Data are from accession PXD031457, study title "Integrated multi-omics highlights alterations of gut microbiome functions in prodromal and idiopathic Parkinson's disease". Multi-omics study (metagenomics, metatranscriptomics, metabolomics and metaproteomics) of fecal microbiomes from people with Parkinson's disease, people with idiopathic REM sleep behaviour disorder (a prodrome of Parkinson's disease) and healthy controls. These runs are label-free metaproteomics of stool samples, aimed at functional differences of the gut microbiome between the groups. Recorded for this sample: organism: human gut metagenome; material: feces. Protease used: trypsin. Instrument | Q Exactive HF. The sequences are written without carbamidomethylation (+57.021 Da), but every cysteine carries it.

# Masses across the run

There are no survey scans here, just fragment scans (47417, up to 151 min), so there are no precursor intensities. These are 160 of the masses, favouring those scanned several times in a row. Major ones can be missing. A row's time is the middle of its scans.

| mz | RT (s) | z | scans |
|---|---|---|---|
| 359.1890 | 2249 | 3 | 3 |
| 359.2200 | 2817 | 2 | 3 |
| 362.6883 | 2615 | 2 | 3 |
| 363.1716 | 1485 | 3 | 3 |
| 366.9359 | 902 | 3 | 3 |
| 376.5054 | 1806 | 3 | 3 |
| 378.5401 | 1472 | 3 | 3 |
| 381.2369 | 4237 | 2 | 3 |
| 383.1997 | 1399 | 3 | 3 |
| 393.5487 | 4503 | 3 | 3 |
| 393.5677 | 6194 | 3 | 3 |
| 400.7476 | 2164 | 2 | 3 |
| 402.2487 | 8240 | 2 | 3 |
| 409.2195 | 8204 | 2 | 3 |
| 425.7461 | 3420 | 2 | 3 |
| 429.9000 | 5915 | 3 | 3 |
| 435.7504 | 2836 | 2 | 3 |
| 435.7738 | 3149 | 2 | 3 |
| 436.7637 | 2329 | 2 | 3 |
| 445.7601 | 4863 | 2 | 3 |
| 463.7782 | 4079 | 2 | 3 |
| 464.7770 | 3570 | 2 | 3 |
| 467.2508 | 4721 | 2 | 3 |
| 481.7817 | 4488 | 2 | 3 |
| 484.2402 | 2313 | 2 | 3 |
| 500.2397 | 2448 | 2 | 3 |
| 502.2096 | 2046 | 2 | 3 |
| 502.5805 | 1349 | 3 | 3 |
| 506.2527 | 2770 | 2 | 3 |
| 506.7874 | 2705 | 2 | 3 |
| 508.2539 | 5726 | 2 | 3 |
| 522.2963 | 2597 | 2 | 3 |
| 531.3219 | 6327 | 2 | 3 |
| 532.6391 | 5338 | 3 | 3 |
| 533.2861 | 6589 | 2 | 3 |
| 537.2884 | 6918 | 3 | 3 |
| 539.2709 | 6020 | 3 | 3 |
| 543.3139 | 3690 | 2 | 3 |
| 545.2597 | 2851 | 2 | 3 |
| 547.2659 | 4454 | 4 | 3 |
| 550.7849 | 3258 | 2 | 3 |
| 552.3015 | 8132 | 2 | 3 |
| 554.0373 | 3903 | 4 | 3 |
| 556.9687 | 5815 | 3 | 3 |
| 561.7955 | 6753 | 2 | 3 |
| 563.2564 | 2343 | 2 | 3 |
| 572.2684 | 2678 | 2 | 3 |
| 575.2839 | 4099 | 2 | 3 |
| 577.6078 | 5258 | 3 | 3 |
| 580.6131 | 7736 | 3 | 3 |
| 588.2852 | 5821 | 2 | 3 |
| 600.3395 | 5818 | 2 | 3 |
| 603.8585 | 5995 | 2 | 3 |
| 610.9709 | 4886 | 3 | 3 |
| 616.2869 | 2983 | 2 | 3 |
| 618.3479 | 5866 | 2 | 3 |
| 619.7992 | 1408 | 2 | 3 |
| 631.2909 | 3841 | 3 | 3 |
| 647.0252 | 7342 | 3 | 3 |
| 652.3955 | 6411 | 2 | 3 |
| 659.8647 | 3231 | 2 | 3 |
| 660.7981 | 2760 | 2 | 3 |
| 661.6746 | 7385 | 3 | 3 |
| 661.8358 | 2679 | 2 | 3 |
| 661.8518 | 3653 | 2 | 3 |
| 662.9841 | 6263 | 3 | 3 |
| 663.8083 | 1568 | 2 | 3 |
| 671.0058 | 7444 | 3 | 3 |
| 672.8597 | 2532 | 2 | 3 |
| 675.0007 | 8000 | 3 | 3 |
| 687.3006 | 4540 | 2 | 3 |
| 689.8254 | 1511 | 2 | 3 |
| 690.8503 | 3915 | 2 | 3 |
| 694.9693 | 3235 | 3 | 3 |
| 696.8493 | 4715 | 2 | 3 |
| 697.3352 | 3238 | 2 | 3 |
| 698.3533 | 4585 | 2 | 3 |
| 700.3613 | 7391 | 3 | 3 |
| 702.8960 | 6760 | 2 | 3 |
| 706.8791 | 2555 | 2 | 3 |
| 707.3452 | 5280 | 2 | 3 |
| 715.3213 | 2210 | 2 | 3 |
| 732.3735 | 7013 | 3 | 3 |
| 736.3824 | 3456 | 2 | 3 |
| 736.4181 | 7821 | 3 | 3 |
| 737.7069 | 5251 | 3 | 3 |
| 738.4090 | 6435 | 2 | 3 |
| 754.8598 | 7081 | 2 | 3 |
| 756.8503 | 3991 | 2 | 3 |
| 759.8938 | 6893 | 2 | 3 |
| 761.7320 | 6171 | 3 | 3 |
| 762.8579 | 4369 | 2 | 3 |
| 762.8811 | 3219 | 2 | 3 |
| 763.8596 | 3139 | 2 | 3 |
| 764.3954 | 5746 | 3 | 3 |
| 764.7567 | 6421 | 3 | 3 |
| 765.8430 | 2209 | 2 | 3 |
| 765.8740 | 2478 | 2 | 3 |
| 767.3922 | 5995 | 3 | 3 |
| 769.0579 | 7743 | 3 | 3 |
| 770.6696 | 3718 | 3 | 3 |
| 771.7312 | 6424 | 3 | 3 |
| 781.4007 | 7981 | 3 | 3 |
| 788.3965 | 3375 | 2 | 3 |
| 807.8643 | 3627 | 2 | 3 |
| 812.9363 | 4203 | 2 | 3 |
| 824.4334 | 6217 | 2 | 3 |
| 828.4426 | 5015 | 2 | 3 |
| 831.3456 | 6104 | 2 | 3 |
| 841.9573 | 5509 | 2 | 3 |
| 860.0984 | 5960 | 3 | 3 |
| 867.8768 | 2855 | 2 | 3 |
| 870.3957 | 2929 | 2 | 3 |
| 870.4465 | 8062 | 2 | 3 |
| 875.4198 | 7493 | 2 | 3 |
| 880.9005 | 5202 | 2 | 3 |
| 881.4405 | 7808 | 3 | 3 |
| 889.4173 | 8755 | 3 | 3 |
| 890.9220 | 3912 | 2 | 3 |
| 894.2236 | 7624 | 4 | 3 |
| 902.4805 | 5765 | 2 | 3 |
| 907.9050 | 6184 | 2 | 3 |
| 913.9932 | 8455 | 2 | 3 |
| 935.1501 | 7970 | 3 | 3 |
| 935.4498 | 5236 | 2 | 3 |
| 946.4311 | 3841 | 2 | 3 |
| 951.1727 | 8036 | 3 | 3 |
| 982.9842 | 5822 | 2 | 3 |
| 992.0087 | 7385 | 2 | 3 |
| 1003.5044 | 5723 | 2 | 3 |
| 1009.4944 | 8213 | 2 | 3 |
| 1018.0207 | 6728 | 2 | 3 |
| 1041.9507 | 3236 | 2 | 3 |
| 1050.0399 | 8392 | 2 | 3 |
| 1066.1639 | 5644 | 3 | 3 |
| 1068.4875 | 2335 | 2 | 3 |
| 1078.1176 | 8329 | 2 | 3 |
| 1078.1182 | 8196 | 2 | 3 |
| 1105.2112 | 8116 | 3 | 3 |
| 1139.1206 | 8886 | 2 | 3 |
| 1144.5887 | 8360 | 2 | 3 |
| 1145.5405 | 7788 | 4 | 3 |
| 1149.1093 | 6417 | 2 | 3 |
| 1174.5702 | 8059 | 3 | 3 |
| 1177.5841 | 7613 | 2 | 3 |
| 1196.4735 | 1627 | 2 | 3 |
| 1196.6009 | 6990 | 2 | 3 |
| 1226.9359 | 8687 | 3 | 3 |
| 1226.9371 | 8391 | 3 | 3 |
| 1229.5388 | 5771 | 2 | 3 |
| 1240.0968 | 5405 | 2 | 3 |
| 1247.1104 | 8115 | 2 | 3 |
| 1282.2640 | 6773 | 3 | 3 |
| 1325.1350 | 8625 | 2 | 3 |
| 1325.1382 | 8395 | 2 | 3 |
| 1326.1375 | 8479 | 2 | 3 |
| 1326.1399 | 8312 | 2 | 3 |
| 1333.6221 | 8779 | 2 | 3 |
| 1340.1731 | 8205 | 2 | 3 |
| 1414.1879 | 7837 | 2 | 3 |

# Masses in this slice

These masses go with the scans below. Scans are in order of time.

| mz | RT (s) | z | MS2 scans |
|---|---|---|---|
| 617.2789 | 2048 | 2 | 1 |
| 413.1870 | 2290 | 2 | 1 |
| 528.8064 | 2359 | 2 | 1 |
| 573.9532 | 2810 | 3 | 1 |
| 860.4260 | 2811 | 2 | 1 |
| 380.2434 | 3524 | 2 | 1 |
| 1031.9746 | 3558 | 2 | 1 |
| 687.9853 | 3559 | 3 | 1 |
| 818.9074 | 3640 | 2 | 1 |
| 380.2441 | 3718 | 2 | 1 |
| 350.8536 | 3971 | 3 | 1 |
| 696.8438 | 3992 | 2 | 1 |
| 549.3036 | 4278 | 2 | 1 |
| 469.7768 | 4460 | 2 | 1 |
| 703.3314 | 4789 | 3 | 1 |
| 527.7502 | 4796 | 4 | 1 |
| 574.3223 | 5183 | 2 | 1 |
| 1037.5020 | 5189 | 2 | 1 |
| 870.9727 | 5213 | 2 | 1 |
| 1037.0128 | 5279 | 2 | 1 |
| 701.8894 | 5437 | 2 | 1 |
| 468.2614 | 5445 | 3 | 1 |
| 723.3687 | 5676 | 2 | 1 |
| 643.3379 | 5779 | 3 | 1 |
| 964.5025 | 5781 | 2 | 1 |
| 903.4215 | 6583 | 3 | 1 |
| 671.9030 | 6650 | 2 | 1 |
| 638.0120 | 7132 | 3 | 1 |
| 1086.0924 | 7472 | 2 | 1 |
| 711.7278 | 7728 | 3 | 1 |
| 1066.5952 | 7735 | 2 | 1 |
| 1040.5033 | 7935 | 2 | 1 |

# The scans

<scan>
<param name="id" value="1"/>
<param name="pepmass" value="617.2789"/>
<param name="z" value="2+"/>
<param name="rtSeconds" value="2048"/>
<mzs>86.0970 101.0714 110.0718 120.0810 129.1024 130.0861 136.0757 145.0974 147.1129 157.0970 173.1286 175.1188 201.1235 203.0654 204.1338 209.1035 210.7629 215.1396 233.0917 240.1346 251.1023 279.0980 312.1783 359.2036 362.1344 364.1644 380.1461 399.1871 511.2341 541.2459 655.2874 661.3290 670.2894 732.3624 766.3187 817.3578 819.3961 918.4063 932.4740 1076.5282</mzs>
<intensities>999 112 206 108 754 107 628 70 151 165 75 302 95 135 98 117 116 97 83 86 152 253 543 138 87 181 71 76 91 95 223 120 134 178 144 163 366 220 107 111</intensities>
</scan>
Fragment ions:
mz,ion
86.0970,immonium L/I
110.0718,immonium H
120.0810,immonium F
175.1188,y1
203.0654,b2
312.1783,y2
399.1871,b4-H2O
541.2459,y4
670.2894,y5
817.3578,y6
918.4063,y7
Ranked matches:
* SDITFENDHR (firm)

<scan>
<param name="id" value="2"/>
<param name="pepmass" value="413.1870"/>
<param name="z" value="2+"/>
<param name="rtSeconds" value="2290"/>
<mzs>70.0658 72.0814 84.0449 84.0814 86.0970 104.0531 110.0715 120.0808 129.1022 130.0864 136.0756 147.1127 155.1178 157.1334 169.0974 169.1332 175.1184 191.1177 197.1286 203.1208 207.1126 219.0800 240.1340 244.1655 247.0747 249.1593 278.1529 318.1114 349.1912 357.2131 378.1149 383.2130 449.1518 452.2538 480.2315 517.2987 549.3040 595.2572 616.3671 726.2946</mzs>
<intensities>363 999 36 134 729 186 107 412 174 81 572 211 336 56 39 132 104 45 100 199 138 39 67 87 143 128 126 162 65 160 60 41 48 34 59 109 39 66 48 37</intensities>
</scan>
Fragment ions:
mz,ion
72.0814,immonium V
84.0814,immonium K-NH3
104.0531,immonium M
129.1022,y1-H2O
130.0864,y1-NH3
147.1127,y1
203.1208,a2
278.1529,y2
318.1114,internal DMA
349.1912,y3
378.1149,internal MDM
449.1518,internal MDMA
480.2315,y4
595.2572,y5
726.2946,y6
Ranked matches:
* VMDMAMK (firm)

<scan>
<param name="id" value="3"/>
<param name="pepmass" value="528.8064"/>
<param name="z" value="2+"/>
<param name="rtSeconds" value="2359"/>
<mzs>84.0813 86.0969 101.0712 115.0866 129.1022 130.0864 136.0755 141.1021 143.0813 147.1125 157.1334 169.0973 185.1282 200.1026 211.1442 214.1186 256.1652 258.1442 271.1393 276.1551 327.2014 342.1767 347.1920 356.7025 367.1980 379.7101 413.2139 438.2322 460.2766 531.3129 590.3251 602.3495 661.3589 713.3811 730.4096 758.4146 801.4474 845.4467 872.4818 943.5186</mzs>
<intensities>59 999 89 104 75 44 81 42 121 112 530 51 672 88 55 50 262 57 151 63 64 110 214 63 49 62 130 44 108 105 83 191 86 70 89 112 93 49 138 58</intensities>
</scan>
Fragment ions:
mz,ion
84.0813,immonium K-NH3
86.0969,immonium L/I
101.0712,immonium Q
115.0866,internal AA-CO
129.1022,y1-H2O
130.0864,y1-NH3
143.0813,internal AA
147.1125,y1
157.1334,a2
185.1282,b2
200.1026,internal AQ
214.1186,internal AAA
256.1652,b3
258.1442,y2-H2O
271.1393,internal AAQ
276.1551,y2
327.2014,b4
342.1767,internal AAAQ
347.1920,y3
356.7025,y7-H2O²⁺
438.2322,b5-NH3
460.2766,y4
531.3129,y5
602.3495,y6
713.3811,y7-NH3
730.4096,y7
801.4474,y8
872.4818,y9
943.5186,y10
Ranked matches:
* LAAAQAAIAEK (firm)

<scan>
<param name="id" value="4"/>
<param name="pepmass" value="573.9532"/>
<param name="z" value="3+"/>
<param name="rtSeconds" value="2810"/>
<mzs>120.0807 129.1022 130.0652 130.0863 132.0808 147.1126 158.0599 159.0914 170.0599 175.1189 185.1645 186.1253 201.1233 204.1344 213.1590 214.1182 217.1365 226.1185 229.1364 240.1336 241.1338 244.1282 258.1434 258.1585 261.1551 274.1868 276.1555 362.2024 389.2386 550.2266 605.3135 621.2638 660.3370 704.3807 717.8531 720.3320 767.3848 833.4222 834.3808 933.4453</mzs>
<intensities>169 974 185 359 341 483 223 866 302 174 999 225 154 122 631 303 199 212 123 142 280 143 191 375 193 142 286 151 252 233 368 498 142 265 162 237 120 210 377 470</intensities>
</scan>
Fragment ions:
mz,ion
129.1022,y1-H2O
130.0863,y1-NH3
147.1126,y1
159.0914,immonium W
258.1434,y2-H2O
258.1585,a2
276.1555,y2
389.2386,y3
605.3135,y5
660.3370,y11²⁺
704.3807,y6
717.8531,y12²⁺
767.3848,y13²⁺
833.4222,y7
Ranked matches:
* WVDKDDKEVTDIEK (firm)

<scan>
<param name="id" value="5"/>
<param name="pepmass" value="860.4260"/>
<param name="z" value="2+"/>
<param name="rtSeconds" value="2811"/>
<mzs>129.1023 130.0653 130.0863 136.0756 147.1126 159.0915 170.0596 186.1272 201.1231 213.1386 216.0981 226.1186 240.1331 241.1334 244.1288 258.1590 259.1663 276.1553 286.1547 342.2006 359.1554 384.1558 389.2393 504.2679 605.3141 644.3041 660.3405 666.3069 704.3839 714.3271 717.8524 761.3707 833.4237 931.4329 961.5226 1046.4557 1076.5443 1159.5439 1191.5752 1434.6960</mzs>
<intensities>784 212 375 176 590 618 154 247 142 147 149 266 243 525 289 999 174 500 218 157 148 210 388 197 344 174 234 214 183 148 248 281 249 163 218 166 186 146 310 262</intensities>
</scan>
Same neutral mass as scan 4, at another charge and at about the same time. Recurring here: scan 4's y1, y2, y3, y5, y6, y7, y11²⁺ and y12²⁺.
Fragment ions:
mz,ion
129.1023,y1-H2O
130.0863,y1-NH3
147.1126,y1
159.0915,immonium W
201.1231,internal VT
244.1288,internal DK
258.1590,a2
276.1553,y2
286.1547,b2
359.1554,internal DKD
389.2393,y3
504.2679,y4
605.3141,y5
644.3041,b5
660.3405,y11²⁺
666.3069,b11²⁺
704.3839,y6
717.8524,y12²⁺
833.4237,y7
961.5226,y8
1076.5443,y9
1191.5752,y10
1434.6960,y12
Ranked matches:
* WVDKDDKEVTDIEK (firm)

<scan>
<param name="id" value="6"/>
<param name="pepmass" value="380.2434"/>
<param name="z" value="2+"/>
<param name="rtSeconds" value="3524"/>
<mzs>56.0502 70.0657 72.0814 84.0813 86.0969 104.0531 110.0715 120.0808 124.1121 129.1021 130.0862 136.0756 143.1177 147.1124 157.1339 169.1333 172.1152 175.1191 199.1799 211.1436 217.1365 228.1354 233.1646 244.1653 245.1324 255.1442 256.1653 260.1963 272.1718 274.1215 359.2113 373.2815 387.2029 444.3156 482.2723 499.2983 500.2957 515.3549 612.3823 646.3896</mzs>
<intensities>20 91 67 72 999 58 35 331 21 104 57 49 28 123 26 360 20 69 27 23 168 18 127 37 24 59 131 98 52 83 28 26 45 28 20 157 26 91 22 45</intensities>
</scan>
Fragment ions:
mz,ion
84.0813,immonium K-NH3
86.0969,immonium L/I
104.0531,immonium M
129.1021,y1-H2O
130.0862,y1-NH3
147.1124,y1
217.1365,a2
245.1324,b2
256.1653,internal AAL
260.1963,y2
274.1215,internal MAA
359.2113,a4
373.2815,y3
387.2029,b4
444.3156,y4
482.2723,b5-H2O
500.2957,b5
515.3549,y5
646.3896,y6
Ranked matches:
* LMAALLK (tentative)
* LMAALIK (tentative)
The sequence fits with Ile and with Leu.

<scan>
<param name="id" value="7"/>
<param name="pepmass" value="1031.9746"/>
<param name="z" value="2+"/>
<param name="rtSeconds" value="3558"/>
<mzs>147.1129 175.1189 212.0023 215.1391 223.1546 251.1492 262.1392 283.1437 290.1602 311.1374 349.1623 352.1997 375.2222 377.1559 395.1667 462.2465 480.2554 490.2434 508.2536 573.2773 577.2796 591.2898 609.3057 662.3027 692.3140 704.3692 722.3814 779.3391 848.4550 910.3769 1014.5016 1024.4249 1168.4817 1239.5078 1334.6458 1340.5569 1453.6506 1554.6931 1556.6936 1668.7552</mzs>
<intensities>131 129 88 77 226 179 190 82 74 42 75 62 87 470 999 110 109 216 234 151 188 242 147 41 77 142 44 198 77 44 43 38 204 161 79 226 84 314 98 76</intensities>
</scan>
Fragment ions:
mz,ion
147.1129,y1
215.1391,internal IT
223.1546,internal HI-CO
251.1492,internal HI
262.1392,y2
352.1997,internal HIT
375.2222,y3
377.1559,b3-H2O
395.1667,b3
480.2554,a4
490.2434,y4
508.2536,b4
577.2796,y5
591.2898,b5-H2O
609.3057,b5
692.3140,y6
704.3692,b6-H2O
722.3814,b6
779.3391,y7
910.3769,y8
1024.4249,y9
1168.4817,y11
1239.5078,y12
1340.5569,y13
1453.6506,y14
1554.6931,y15
Ranked matches:
* EQHITITAGSNMSDSDIDK at M+1 (firm)

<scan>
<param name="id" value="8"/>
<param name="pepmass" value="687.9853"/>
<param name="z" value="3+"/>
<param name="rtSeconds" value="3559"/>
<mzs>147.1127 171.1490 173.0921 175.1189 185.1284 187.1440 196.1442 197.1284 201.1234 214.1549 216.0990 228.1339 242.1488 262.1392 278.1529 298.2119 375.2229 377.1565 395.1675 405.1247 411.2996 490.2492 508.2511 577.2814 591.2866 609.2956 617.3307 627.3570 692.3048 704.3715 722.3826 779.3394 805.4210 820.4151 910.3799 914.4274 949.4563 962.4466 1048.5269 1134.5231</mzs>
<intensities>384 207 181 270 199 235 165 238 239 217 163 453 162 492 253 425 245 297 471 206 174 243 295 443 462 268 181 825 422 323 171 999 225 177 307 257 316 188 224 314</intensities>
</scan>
Fragment ions:
mz,ion
147.1127,y1
173.0921,internal TA
216.0990,internal AGS
262.1392,y2
375.2229,y3
377.1565,b3-H2O
395.1675,b3
405.1247,internal SDSD
490.2492,y4
508.2511,b4
577.2814,y5
591.2866,b5-H2O
609.2956,b5
692.3048,y6
704.3715,b6-H2O
722.3826,b6
779.3394,y7
805.4210,b7-H2O
910.3799,y8
Ranked matches:
* EQHITITAGSNMSDSDIDK (firm)

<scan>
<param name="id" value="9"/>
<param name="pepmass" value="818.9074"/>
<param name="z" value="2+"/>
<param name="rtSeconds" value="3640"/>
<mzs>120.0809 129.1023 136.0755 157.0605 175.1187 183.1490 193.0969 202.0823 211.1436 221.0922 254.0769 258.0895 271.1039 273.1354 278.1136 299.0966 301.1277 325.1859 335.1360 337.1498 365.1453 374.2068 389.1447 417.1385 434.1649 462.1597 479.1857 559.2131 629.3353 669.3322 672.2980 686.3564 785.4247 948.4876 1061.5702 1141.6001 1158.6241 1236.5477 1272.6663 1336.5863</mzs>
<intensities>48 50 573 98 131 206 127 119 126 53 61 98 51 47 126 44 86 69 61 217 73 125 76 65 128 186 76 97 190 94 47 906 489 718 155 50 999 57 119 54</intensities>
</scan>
Fragment ions:
mz,ion
136.0755,immonium Y
175.1187,y1
183.1490,internal PI-CO
193.0969,internal GY-CO
202.0823,b3
211.1436,internal PI
221.0922,internal GY
278.1136,internal YN
325.1859,internal NPI
335.1360,internal GYN
337.1498,a4
365.1453,b4
374.2068,internal PIY
462.1597,b5-NH3
479.1857,b5
559.2131,b6-NH3
629.3353,y5
669.3322,y6-NH3
672.2980,b7-NH3
686.3564,y6
785.4247,y7
948.4876,y8
1061.5702,y9
1141.6001,y10-NH3
1158.6241,y10
1272.6663,y11
Ranked matches:
* SGGYNPIYVGPQTQR (firm)

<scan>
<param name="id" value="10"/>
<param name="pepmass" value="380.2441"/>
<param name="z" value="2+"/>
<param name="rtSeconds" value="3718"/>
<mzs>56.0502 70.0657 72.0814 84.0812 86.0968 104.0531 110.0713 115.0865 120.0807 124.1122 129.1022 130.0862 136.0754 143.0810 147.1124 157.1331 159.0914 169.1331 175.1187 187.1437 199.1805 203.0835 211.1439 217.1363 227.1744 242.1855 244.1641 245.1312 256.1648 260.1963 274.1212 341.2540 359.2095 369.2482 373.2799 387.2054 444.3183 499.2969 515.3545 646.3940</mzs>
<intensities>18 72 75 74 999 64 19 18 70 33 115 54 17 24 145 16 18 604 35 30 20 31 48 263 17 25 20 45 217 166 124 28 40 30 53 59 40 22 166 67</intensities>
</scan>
Fragment ions:
mz,ion
84.0812,immonium K-NH3
86.0968,immonium L/I
104.0531,immonium M
115.0865,internal AA-CO
129.1022,y1-H2O
130.0862,y1-NH3
143.0810,internal AA
147.1124,y1
199.1805,internal LL-CO
203.0835,internal MA
217.1363,a2
227.1744,internal LL
242.1855,y2-H2O
245.1312,b2
256.1648,internal AAL
260.1963,y2
274.1212,internal MAA
359.2095,a4
369.2482,internal AALL
373.2799,y3
387.2054,b4
444.3183,y4
515.3545,y5
646.3940,y6
Ranked matches:
* LMAALLK (tentative)
* LMAALIK (tentative)
The sequence fits with Ile and with Leu.

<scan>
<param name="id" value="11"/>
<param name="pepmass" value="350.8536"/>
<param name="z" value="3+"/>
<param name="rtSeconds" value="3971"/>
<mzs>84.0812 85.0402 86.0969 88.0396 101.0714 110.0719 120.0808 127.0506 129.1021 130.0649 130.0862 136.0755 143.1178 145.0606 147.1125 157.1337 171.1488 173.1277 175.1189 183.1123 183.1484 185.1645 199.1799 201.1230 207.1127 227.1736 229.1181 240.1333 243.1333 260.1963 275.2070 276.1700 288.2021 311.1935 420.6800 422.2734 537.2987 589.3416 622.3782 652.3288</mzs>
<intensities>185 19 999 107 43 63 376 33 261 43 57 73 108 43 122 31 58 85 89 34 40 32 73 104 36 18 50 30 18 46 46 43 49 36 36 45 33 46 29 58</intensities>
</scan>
Fragment ions:
mz,ion
84.0812,immonium K-NH3
86.0969,immonium L/I
88.0396,a1
120.0808,immonium F
129.1021,y1-H2O
130.0862,y1-NH3
145.0606,a2
147.1125,y1
199.1799,internal IL-CO
201.1230,internal LD-CO
227.1736,internal IL
229.1181,internal LD
275.2070,y2
276.1700,internal FK
422.2734,y3
537.2987,y4
652.3288,y5
Ranked matches:
* DGILDDFKK (firm)

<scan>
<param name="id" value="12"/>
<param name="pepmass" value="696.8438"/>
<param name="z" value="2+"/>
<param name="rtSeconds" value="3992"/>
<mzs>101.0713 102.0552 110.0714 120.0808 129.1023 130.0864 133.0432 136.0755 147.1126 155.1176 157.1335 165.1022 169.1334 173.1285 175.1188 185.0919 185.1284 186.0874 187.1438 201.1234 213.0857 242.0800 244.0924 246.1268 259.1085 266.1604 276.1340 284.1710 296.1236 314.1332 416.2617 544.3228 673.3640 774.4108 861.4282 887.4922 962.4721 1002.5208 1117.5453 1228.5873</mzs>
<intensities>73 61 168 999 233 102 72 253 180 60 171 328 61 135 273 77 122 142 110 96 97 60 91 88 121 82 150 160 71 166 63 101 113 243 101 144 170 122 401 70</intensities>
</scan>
Fragment ions:
mz,ion
101.0713,immonium Q
102.0552,immonium E
120.0808,immonium F
175.1188,y1
244.0924,internal QD
259.1085,b2-NH3
276.1340,b2
416.2617,y3
544.3228,y4
673.3640,y5
774.4108,y6
887.4922,y7
1002.5208,y8
1117.5453,y9
1228.5873,y10-NH3
Ranked matches:
* FQDDLTEQLQR (firm)

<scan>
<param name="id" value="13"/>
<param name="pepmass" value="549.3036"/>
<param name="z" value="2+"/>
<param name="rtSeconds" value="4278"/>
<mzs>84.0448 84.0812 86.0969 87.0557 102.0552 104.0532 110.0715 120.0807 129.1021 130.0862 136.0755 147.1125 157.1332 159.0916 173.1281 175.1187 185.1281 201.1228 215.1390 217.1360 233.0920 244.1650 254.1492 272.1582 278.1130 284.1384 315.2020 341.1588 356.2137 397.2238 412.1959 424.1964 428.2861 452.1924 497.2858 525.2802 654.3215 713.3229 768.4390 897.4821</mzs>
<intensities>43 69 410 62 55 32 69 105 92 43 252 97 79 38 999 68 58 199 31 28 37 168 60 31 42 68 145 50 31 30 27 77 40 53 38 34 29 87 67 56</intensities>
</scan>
Fragment ions:
mz,ion
84.0448,immonium E-H2O
84.0812,immonium K-NH3
86.0969,immonium L/I
102.0552,immonium E
129.1021,y1-H2O
130.0862,y1-NH3
147.1125,y1
157.1332,internal IA-CO
159.0916,immonium W
173.1281,a2
185.1281,internal IA
201.1228,b2
244.1650,y2
284.1384,internal PW
315.2020,y3
341.1588,internal GPW
356.2137,y6²⁺
397.2238,internal PWI
428.2861,y4
768.4390,y7
897.4821,y8
Ranked matches:
* SLEGPWIAPK (firm)

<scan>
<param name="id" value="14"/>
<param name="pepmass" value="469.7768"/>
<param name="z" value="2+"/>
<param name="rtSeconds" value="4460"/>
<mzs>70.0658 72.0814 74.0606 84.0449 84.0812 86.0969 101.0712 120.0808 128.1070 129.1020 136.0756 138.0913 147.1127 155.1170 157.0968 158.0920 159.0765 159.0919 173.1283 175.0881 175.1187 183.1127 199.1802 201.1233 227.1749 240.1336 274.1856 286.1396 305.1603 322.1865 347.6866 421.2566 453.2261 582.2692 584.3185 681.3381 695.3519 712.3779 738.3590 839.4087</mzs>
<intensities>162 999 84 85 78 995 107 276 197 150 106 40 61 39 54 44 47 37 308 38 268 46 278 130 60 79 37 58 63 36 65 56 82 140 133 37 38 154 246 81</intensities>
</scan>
Fragment ions:
mz,ion
72.0814,immonium V
84.0449,immonium Q-NH3
86.0969,immonium L/I
101.0712,immonium Q
120.0808,immonium F
136.0756,immonium Y
158.0920,y1-NH3
175.1187,y1
199.1802,a2
227.1749,b2
274.1856,y2
421.2566,y3
584.3185,y4
695.3519,y5-NH3
712.3779,y5
Ranked matches:
* LLQYFVR (good)

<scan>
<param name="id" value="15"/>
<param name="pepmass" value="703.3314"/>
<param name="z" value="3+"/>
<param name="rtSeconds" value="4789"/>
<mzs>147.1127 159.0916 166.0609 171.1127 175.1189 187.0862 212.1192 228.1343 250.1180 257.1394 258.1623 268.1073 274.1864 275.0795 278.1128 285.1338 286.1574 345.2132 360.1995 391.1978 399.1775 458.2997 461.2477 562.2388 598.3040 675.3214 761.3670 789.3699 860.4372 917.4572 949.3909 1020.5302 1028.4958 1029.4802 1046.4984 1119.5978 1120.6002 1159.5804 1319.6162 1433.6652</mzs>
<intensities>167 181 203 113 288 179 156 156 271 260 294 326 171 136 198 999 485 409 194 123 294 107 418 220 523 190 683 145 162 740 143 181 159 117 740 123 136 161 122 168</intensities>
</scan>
Fragment ions:
mz,ion
175.1189,y1
228.1343,internal IN
250.1180,internal NY-CO
257.1394,a2
275.0795,internal NC
278.1128,internal NY
285.1338,b2
360.1995,y3
391.1978,internal NYI
399.1775,b3
461.2477,y4
562.2388,b4
598.3040,y5
675.3214,b5
761.3670,y6
789.3699,b6
860.4372,y7
917.4572,y8
949.3909,b7
1028.4958,y9-H2O
1029.4802,y9-NH3
1046.4984,y9
1159.5804,y10
1319.6162,y11
1433.6652,y12
Ranked matches:
* FHNYINCIEGVYHTGQR (firm)

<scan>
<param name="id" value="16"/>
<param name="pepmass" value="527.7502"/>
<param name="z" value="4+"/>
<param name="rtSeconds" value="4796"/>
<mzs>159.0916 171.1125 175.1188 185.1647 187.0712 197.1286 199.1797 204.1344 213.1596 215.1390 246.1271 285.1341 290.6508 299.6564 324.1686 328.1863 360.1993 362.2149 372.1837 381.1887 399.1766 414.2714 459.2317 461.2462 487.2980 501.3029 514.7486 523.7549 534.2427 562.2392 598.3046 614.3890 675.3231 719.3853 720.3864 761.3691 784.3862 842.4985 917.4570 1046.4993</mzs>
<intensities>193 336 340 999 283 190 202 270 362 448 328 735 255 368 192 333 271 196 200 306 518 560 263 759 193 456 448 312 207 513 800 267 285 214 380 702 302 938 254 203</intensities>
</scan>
The same neutral mass as scan 15, at another charge and at about the same time. Shared peaks include scan 15's b5, y1, y3, y4, y5, y6, y8 and y9.
Fragment ions:
mz,ion
175.1188,y1
187.0712,internal EG
285.1341,b2
290.6508,y5-H2O²⁺
299.6564,y5²⁺
360.1993,y3
372.1837,y6-H2O²⁺
381.1887,y6²⁺
399.1766,b3
459.2317,y8²⁺
461.2462,y4
514.7486,y9-H2O²⁺
523.7549,y9²⁺
534.2427,a4
562.2392,b4
598.3046,y5
675.3231,b5
761.3691,y6
917.4570,y8
1046.4993,y9
Ranked matches:
* FHNYINCIEGVYHTGQR (firm)
Probably co-isolated: IVDLISPIGK (2+), giving y2 204.1344, b2 213.1596, b3 328.1863, y4 414.2714, y5 501.3029, y6 614.3890, y8 842.4985

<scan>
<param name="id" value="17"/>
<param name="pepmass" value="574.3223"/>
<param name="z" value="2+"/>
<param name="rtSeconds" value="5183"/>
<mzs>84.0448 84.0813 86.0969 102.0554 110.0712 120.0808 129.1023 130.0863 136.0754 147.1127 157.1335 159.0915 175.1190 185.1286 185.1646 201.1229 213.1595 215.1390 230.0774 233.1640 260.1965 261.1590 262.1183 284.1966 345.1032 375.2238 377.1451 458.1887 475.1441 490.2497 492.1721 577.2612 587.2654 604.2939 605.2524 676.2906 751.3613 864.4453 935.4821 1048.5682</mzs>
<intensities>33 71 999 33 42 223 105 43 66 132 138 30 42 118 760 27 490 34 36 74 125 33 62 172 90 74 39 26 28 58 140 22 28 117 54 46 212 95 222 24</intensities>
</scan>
Fragment ions:
mz,ion
84.0813,immonium K-NH3
86.0969,immonium L/I
120.0808,immonium F
129.1023,y1-H2O
130.0863,y1-NH3
147.1127,y1
157.1335,internal LA-CO
185.1286,internal LA
185.1646,a2
213.1595,b2
230.0774,internal ND
233.1640,internal LF-CO
260.1965,y2
261.1590,internal LF
262.1183,internal FN
284.1966,b3
345.1032,internal NDD
375.2238,y3
377.1451,internal FND
458.1887,internal NDDI
490.2497,y4
492.1721,internal FNDD
587.2654,y5-NH3
604.2939,y5
751.3613,y6
864.4453,y7
935.4821,y8
1048.5682,y9
Ranked matches:
* VLALFNDDIK (firm)

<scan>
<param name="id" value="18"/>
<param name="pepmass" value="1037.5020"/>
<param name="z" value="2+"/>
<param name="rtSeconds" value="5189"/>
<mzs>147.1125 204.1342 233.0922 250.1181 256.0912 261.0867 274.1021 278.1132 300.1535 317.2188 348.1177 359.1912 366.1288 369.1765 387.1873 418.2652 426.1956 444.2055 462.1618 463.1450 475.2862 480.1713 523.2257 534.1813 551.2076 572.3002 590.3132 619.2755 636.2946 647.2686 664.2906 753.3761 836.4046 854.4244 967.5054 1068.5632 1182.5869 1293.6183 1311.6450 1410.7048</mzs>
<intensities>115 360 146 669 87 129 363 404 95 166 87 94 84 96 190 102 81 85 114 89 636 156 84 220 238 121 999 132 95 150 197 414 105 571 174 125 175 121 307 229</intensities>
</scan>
Fragment ions:
mz,ion
147.1125,y1
204.1342,y2
250.1181,a2
256.0912,internal SDA-H2O
261.0867,b2-NH3
274.1021,internal SDA
278.1132,b2
300.1535,internal DAL
317.2188,y3
348.1177,b3-NH3
366.1288,internal YSD
387.1873,internal SDAL
418.2652,y4
444.2055,internal VENT
462.1618,b4-H2O
463.1450,b4-NH3
475.2862,y5
480.1713,b4
534.1813,b5-NH3
551.2076,b5
572.3002,y6-H2O
590.3132,y6
636.2946,a6
647.2686,b6-NH3
664.2906,b6
753.3761,y7
836.4046,y8-H2O
854.4244,y8
967.5054,y9
1068.5632,y10
1182.5869,y11
1293.6183,y12-H2O
1311.6450,y12
1410.7048,y13
Ranked matches:
* NYSDALVENTITYN[Deamidated]GTIGK (firm)

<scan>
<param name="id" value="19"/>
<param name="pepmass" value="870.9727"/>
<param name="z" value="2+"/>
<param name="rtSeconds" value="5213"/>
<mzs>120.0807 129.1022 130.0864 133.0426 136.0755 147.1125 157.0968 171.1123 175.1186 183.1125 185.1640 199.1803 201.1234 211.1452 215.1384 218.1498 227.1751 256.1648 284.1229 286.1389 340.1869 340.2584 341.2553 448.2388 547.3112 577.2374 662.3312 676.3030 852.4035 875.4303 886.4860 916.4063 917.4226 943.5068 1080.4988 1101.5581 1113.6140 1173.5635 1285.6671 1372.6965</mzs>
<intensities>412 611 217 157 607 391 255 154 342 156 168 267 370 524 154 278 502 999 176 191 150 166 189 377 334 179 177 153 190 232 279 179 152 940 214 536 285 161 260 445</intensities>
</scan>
Fragment ions:
mz,ion
129.1022,a2
130.0864,y1-NH3
147.1125,y1
157.0968,b2
171.1123,internal GI
201.1234,y2-NH3
218.1498,y2
256.1648,b3
284.1229,internal GPE
286.1389,internal DGI
340.1869,internal PEI
448.2388,y4
547.3112,y5
886.4860,y8
943.5068,y9
1113.6140,y11
1285.6671,y13
1372.6965,y14
Ranked matches:
* VGVISGDGIGPEIVTEAK (firm)

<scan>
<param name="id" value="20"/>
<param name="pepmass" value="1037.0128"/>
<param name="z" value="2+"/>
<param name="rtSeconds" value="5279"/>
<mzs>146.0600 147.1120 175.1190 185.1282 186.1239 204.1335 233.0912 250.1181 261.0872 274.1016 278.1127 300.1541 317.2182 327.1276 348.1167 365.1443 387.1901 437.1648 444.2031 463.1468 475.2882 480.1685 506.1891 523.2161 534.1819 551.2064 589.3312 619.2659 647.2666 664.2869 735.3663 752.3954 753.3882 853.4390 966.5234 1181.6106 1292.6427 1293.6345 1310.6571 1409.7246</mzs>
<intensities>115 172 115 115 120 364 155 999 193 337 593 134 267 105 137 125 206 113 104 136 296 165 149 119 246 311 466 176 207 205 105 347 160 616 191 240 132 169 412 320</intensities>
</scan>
Relative to scan 18, the neutral mass is about 0.98 Da lighter. Recurring here: that scan's b2, b4, b5, b6, y1, y2, y3 and y5. Moved by the same mass: scan 18's y6 to 589.3312, y7 to 752.3954, y8 to 853.4390, y9 to 966.5234, y11 to 1181.6106.
Fragment ions:
mz,ion
147.1120,y1
185.1282,internal AL
186.1239,y2-H2O
204.1335,y2
250.1181,a2
261.0872,b2-NH3
274.1016,internal SDA
278.1127,b2
300.1541,internal DAL
317.2182,y3
348.1167,b3-NH3
365.1443,b3
437.1648,internal YSDA
463.1468,b4-NH3
475.2882,y5
480.1685,b4
523.2161,a5
534.1819,b5-NH3
551.2064,b5
589.3312,y6
647.2666,b6-NH3
664.2869,b6
735.3663,y7-NH3
752.3954,y7
753.3882,y14-NH3²⁺
853.4390,y8
966.5234,y9
1181.6106,y11
1292.6427,y12-H2O
1293.6345,y12-NH3
1310.6571,y12
1409.7246,y13
Ranked matches:
* NYSDALVENTITYNGTIGK (firm)

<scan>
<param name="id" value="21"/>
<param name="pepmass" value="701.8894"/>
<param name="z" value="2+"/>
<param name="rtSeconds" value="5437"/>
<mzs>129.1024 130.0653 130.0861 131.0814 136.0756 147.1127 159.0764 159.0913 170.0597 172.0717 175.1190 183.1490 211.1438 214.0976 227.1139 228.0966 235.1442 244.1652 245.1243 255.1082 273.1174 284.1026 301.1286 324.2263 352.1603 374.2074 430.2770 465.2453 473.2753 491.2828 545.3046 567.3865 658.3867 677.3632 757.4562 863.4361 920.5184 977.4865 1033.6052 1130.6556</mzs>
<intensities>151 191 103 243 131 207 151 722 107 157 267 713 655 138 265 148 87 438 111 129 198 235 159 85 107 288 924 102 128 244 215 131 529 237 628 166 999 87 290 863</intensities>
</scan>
Fragment ions:
mz,ion
131.0814,internal GT-CO
136.0756,immonium Y
159.0764,internal GT
172.0717,b3
175.1190,y1
183.1490,internal PL-CO
211.1438,internal PL
245.1243,a4
255.1082,b4-H2O
273.1174,b4
352.1603,b5-H2O
374.2074,internal PLY
430.2770,y4
465.2453,b6-H2O
473.2753,internal PLYV
545.3046,y5
658.3867,y6
757.4562,y7
920.5184,y8
1033.6052,y9
1130.6556,y10
Ranked matches:
* GGGTPLYVIDGVVR (firm)

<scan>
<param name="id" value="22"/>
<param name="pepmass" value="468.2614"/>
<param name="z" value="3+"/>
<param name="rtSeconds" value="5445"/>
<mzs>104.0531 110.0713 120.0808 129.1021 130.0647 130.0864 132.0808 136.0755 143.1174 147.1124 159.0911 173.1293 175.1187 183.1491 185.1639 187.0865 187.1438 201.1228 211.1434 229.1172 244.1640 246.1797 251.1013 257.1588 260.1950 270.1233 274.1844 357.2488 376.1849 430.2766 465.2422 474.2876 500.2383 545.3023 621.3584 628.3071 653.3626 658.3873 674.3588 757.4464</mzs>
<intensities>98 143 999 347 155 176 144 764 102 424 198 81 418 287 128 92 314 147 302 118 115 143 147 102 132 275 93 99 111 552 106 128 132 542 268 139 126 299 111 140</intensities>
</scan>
The same neutral mass as scan 21, at another charge and at about the same time. Shared peaks include that scan's y1, y4, y5 and y6.
Fragment ions:
mz,ion
136.0755,immonium Y
175.1187,y1
257.1588,y2-NH3
274.1844,y2
430.2766,y4
465.2422,b6-H2O
545.3023,y5
628.3071,b7-H2O
658.3873,y6
Ranked matches:
* GGGTPLYVIDGVVR (good)

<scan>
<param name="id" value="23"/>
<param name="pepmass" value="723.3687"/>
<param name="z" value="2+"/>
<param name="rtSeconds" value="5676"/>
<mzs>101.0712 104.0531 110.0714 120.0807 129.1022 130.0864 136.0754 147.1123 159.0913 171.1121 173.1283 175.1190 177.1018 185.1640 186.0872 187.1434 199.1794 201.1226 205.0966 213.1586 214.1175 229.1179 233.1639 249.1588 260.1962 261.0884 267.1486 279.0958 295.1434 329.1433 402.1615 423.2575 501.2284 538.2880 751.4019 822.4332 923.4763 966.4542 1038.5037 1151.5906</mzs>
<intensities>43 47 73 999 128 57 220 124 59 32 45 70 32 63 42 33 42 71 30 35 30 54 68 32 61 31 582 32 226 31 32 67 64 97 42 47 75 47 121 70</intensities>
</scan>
Fragment ions:
mz,ion
120.0807,immonium F
129.1022,y1-H2O
130.0864,y1-NH3
136.0754,immonium Y
147.1123,y1
186.0872,internal AN
201.1226,internal ID-CO
214.1175,internal NV
229.1179,internal ID
260.1962,y2
267.1486,a2
279.0958,internal DY
295.1434,b2
329.1433,internal NVD
402.1615,internal DTAN
423.2575,y3
538.2880,y4
751.4019,y6
822.4332,y7
923.4763,y8
1038.5037,y9
1151.5906,y10
Ranked matches:
* FFIDTANVDYIK (firm)

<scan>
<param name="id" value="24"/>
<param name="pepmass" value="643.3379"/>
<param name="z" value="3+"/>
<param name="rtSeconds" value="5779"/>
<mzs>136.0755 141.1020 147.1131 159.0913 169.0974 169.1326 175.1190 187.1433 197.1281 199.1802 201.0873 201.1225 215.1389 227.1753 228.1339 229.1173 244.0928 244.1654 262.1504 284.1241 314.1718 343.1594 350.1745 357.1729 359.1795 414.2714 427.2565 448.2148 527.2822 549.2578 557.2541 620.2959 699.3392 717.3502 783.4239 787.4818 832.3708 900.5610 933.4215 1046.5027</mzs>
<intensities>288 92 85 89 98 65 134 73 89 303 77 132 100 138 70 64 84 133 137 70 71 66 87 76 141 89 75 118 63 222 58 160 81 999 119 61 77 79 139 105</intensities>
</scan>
Fragment ions:
mz,ion
141.1020,internal PA-CO
169.0974,internal PA
175.1190,y1
187.1433,internal LT-CO
197.1281,internal LT-H2O
199.1802,a2
201.0873,internal AE
201.1225,internal EV-CO
215.1389,internal LT
227.1753,b2
228.1339,internal LN
229.1173,internal EV
244.0928,internal NE
262.1504,y2
284.1241,internal DPA
314.1718,internal IAE
343.1594,internal NEV
350.1745,y7-H2O²⁺
359.1795,y7²⁺
427.2565,b4
448.2148,y4
549.2578,y5
620.2959,y6
699.3392,y7-H2O
717.3502,y7
783.4239,b7
832.3708,y8
933.4215,y9
1046.5027,y10
Ranked matches:
* LIAELNEVLTDPATGESR (firm)

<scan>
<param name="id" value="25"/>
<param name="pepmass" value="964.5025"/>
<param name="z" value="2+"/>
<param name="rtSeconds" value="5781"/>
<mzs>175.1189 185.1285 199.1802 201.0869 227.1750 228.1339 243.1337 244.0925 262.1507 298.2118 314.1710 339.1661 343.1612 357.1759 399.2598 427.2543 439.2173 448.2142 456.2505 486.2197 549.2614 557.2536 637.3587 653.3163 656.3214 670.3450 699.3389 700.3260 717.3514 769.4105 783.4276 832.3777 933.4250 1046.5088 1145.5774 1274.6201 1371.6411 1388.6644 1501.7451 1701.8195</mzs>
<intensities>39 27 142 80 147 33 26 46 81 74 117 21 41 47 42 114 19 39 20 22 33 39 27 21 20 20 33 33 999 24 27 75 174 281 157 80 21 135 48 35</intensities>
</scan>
Same neutral mass as scan 24, at another charge and at about the same time. Recurring here: that scan's y1, y2, y4, y5, y7, y8, y9 and y10.
Fragment ions:
mz,ion
175.1189,y1
185.1285,internal IA
199.1802,a2
201.0869,internal AE
227.1750,b2
228.1339,internal LN
243.1337,internal EL
244.0925,internal NE
262.1507,y2
298.2118,b3
314.1710,internal IAE
339.1661,internal ELN-H2O
343.1612,internal NEV
357.1759,internal ELN
399.2598,a4
427.2543,b4
448.2142,y4
486.2197,internal ELNE
549.2614,y5
637.3587,b6-NH3
699.3389,y7-H2O
700.3260,y7-NH3
717.3514,y7
783.4276,b7
832.3777,y8
933.4250,y9
1046.5088,y10
1145.5774,y11
1274.6201,y12
1371.6411,y13-NH3
1388.6644,y13
1501.7451,y14
1701.8195,y16
Ranked matches:
* LIAELNEVLTDPATGESR (firm)

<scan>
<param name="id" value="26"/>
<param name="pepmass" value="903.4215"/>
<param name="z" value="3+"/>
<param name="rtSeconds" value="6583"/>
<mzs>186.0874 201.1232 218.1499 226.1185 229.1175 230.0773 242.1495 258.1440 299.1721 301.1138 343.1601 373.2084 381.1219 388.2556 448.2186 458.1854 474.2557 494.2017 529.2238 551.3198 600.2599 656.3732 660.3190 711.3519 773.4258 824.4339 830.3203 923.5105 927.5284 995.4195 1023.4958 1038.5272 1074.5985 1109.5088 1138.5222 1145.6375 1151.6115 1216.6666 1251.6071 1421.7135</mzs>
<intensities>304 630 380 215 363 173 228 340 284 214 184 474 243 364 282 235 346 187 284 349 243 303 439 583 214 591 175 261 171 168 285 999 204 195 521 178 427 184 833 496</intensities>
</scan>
Fragment ions:
mz,ion
186.0874,internal AN
201.1232,a2
218.1499,y2
229.1175,b2
230.0773,internal ND
242.1495,internal GIA
299.1721,internal NAI
301.1138,internal NDA
343.1601,b3
381.1219,internal CYG
388.2556,y4
458.1854,b4
529.2238,b5
551.3198,y5
600.2599,b6
711.3519,y6
824.4339,y7
923.5105,y8
1038.5272,y9
1151.6115,y10
Ranked matches:
* DLNDAAQSGNEDAANAIDVLCYGIAK (firm)

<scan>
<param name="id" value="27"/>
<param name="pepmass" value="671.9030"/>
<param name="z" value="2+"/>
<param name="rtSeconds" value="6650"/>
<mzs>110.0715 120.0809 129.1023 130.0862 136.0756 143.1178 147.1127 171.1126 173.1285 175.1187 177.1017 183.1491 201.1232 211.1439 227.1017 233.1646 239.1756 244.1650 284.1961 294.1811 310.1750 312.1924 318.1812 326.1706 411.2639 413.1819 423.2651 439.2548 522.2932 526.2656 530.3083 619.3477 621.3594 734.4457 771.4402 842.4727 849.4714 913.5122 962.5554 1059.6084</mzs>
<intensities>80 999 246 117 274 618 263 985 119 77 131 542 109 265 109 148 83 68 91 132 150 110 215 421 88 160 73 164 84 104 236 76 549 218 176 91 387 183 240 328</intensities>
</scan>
Fragment ions:
mz,ion
129.1023,y1-H2O
130.0862,y1-NH3
136.0756,immonium Y
143.1178,a2
147.1127,y1
171.1126,b2
183.1491,internal LP-CO
211.1439,internal LP
284.1961,b3
294.1811,internal LPT-H2O
310.1750,y2
312.1924,internal LPT
326.1706,internal PLD
439.2548,internal LPLD
530.3083,y9²⁺
621.3594,y5
734.4457,y6
849.4714,y7
962.5554,y8
1059.6084,y9
Ranked matches:
* AVLPLDLPTLYK (firm)

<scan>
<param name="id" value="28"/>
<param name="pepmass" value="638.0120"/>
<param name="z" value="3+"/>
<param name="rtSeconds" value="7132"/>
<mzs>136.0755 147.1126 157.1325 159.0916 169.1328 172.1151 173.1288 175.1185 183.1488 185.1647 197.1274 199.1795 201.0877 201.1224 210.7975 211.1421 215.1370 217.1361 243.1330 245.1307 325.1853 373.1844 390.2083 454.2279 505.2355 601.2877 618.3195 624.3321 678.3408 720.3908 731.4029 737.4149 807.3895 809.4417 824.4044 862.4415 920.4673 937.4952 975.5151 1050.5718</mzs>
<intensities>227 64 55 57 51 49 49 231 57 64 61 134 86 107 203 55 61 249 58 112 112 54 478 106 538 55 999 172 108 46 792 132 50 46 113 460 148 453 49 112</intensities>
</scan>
Fragment ions:
mz,ion
175.1185,y1
183.1488,a2
201.0877,internal AE
211.1421,b2
215.1370,internal EI-CO
217.1361,internal IM-CO
243.1330,internal EI
245.1307,internal IM
325.1853,internal PLN
373.1844,y3-NH3
390.2083,y3
454.2279,internal PLNE
505.2355,y4
601.2877,y5-NH3
618.3195,y5
624.3321,b6
720.3908,b7-NH3
731.4029,y6
737.4149,b7
862.4415,y7
920.4673,b9-NH3
937.4952,b9
975.5151,y8
1050.5718,b10
Ranked matches:
* LPLNEGLAEIMILDNTR (firm)

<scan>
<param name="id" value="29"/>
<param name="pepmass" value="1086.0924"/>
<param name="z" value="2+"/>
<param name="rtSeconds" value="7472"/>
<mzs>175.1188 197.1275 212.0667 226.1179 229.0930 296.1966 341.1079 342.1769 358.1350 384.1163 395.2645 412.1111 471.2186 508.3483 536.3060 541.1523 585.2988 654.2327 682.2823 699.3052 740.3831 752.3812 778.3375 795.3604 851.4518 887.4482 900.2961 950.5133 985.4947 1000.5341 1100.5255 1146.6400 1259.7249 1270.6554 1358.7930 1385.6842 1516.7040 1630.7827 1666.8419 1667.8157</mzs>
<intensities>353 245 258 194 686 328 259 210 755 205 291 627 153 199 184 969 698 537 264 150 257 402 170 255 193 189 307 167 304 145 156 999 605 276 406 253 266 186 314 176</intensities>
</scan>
Fragment ions:
mz,ion
197.1275,internal PV
212.0667,b2-NH3
229.0930,b2
296.1966,internal PVV
341.1079,b3-NH3
342.1769,internal LNN
358.1350,b3
395.2645,internal PVVV
471.2186,b4
536.3060,y4
682.2823,b6-NH3
699.3052,b6
752.3812,y6
795.3604,b7-NH3
851.4518,y7
950.5133,y8
1146.6400,y10
1259.7249,y11
1358.7930,y12
Ranked matches:
* NNELNNLVLPVVVSEEFLK at M+1 (firm)

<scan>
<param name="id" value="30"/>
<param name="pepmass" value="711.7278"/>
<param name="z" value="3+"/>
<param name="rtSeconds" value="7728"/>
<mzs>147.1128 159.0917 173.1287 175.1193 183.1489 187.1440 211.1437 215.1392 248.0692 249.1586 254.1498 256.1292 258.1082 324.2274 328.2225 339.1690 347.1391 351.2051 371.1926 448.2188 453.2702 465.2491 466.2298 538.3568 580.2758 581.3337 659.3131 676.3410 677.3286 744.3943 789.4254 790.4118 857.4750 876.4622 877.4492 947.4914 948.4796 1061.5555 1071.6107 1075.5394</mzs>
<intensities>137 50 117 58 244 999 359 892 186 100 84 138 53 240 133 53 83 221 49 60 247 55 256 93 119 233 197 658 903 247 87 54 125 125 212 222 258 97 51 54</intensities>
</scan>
Fragment ions:
mz,ion
147.1128,y1
183.1489,internal LP-CO
187.1440,a2
211.1437,internal LP
215.1392,b2
258.1082,internal EQ
324.2274,internal LLP
328.2225,b3
339.1690,y6²⁺
351.2051,y3
371.1926,internal IEQ
448.2188,y4-H2O
453.2702,internal PLIE
466.2298,y4
538.3568,b5
580.2758,y5
581.3337,internal PLIEQ
677.3286,y6
744.3943,internal PLIEQY
790.4118,y7
877.4492,y8
948.4796,y9
1061.5555,y10
1071.6107,b9
Ranked matches:
* TLLPLIEQYIASLPNN[Deamidated]GFK at M+1 (fair)
* TLLPLIEQYIASLPN[Deamidated]NGFK at M+1 (speculative)

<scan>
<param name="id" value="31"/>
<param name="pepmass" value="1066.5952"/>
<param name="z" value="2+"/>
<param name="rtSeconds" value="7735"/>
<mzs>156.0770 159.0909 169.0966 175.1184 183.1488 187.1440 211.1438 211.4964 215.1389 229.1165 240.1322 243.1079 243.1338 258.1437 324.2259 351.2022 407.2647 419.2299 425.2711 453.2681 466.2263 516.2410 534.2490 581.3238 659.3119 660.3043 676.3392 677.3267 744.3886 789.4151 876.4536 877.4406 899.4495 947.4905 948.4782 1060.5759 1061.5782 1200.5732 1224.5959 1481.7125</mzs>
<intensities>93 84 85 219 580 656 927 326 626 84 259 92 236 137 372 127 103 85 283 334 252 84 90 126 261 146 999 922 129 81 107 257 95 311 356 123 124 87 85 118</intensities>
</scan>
Fragment ions:
mz,ion
187.1440,a2
215.1389,b2
324.2259,internal LLP
351.2022,y3
407.2647,b4-H2O
425.2711,b4
453.2681,internal PLIE
581.3238,internal PLIEQ
659.3119,y6-NH3
676.3392,y6
744.3886,internal PLIEQY
789.4151,y7
876.4536,y8
947.4905,y9
1060.5759,y10
1061.5782,y10 13C
Ranked matches:
* TLLPLIEQYIASLPNNGFK at M+1 (good)

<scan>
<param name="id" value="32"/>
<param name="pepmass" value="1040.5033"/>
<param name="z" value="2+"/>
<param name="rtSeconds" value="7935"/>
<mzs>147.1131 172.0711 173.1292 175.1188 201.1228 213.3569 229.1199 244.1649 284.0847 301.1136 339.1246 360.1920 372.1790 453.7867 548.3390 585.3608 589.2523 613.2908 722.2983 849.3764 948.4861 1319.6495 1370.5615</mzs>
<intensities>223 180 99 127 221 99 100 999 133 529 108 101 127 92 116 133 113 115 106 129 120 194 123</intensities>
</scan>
Fragment ions:
mz,ion
147.1131,y1
172.0711,b2
201.1228,internal ID-CO
229.1199,internal ID
244.1649,y2
284.0847,b3-NH3
301.1136,b3
585.3608,y5
948.4861,y8
1319.6495,y11
Ranked matches:
* GNEMTQVLEEFSELIDPK at M+1 (good)

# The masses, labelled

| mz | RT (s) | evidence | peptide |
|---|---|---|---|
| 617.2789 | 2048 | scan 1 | SDITFENDHR |
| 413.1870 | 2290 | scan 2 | VMDMAMK |
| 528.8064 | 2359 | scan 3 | LAAAQAAIAEK |
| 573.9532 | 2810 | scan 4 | WVDKDDKEVTDIEK |
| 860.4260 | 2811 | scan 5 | WVDKDDKEVTDIEK |
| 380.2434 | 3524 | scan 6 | LMAALLK (I or L uncertain) |
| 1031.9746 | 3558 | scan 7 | EQHITITAGSNMSDSDIDK at M+1 |
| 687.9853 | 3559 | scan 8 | EQHITITAGSNMSDSDIDK |
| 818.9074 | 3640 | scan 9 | SGGYNPIYVGPQTQR |
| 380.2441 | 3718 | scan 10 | LMAALLK (I or L uncertain) |
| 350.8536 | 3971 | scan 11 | DGILDDFKK |
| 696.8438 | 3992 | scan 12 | FQDDLTEQLQR |
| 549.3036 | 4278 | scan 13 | SLEGPWIAPK |
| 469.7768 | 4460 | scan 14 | LLQYFVR |
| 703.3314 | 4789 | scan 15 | FHNYINCIEGVYHTGQR |
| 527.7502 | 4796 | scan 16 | FHNYINCIEGVYHTGQR |
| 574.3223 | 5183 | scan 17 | VLALFNDDIK |
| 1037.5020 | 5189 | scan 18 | NYSDALVENTITYN[Deamidated]GTIGK |
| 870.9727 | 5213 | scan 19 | VGVISGDGIGPEIVTEAK |
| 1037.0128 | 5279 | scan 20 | NYSDALVENTITYNGTIGK |
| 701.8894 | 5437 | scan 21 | GGGTPLYVIDGVVR |
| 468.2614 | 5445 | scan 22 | GGGTPLYVIDGVVR |
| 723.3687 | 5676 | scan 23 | FFIDTANVDYIK |
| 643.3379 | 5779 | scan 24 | LIAELNEVLTDPATGESR |
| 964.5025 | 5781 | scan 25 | LIAELNEVLTDPATGESR |
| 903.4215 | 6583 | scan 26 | DLNDAAQSGNEDAANAIDVLCYGIAK |
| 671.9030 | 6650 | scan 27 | AVLPLDLPTLYK |
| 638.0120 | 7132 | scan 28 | LPLNEGLAEIMILDNTR |
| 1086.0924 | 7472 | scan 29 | NNELNNLVLPVVVSEEFLK at M+1 |
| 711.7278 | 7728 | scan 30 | TLLPLIEQYIASLPNN[Deamidated]GFK at M+1 (uncertain) |
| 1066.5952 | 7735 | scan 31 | TLLPLIEQYIASLPNNGFK at M+1 |
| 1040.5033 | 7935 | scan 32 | GNEMTQVLEEFSELIDPK at M+1 |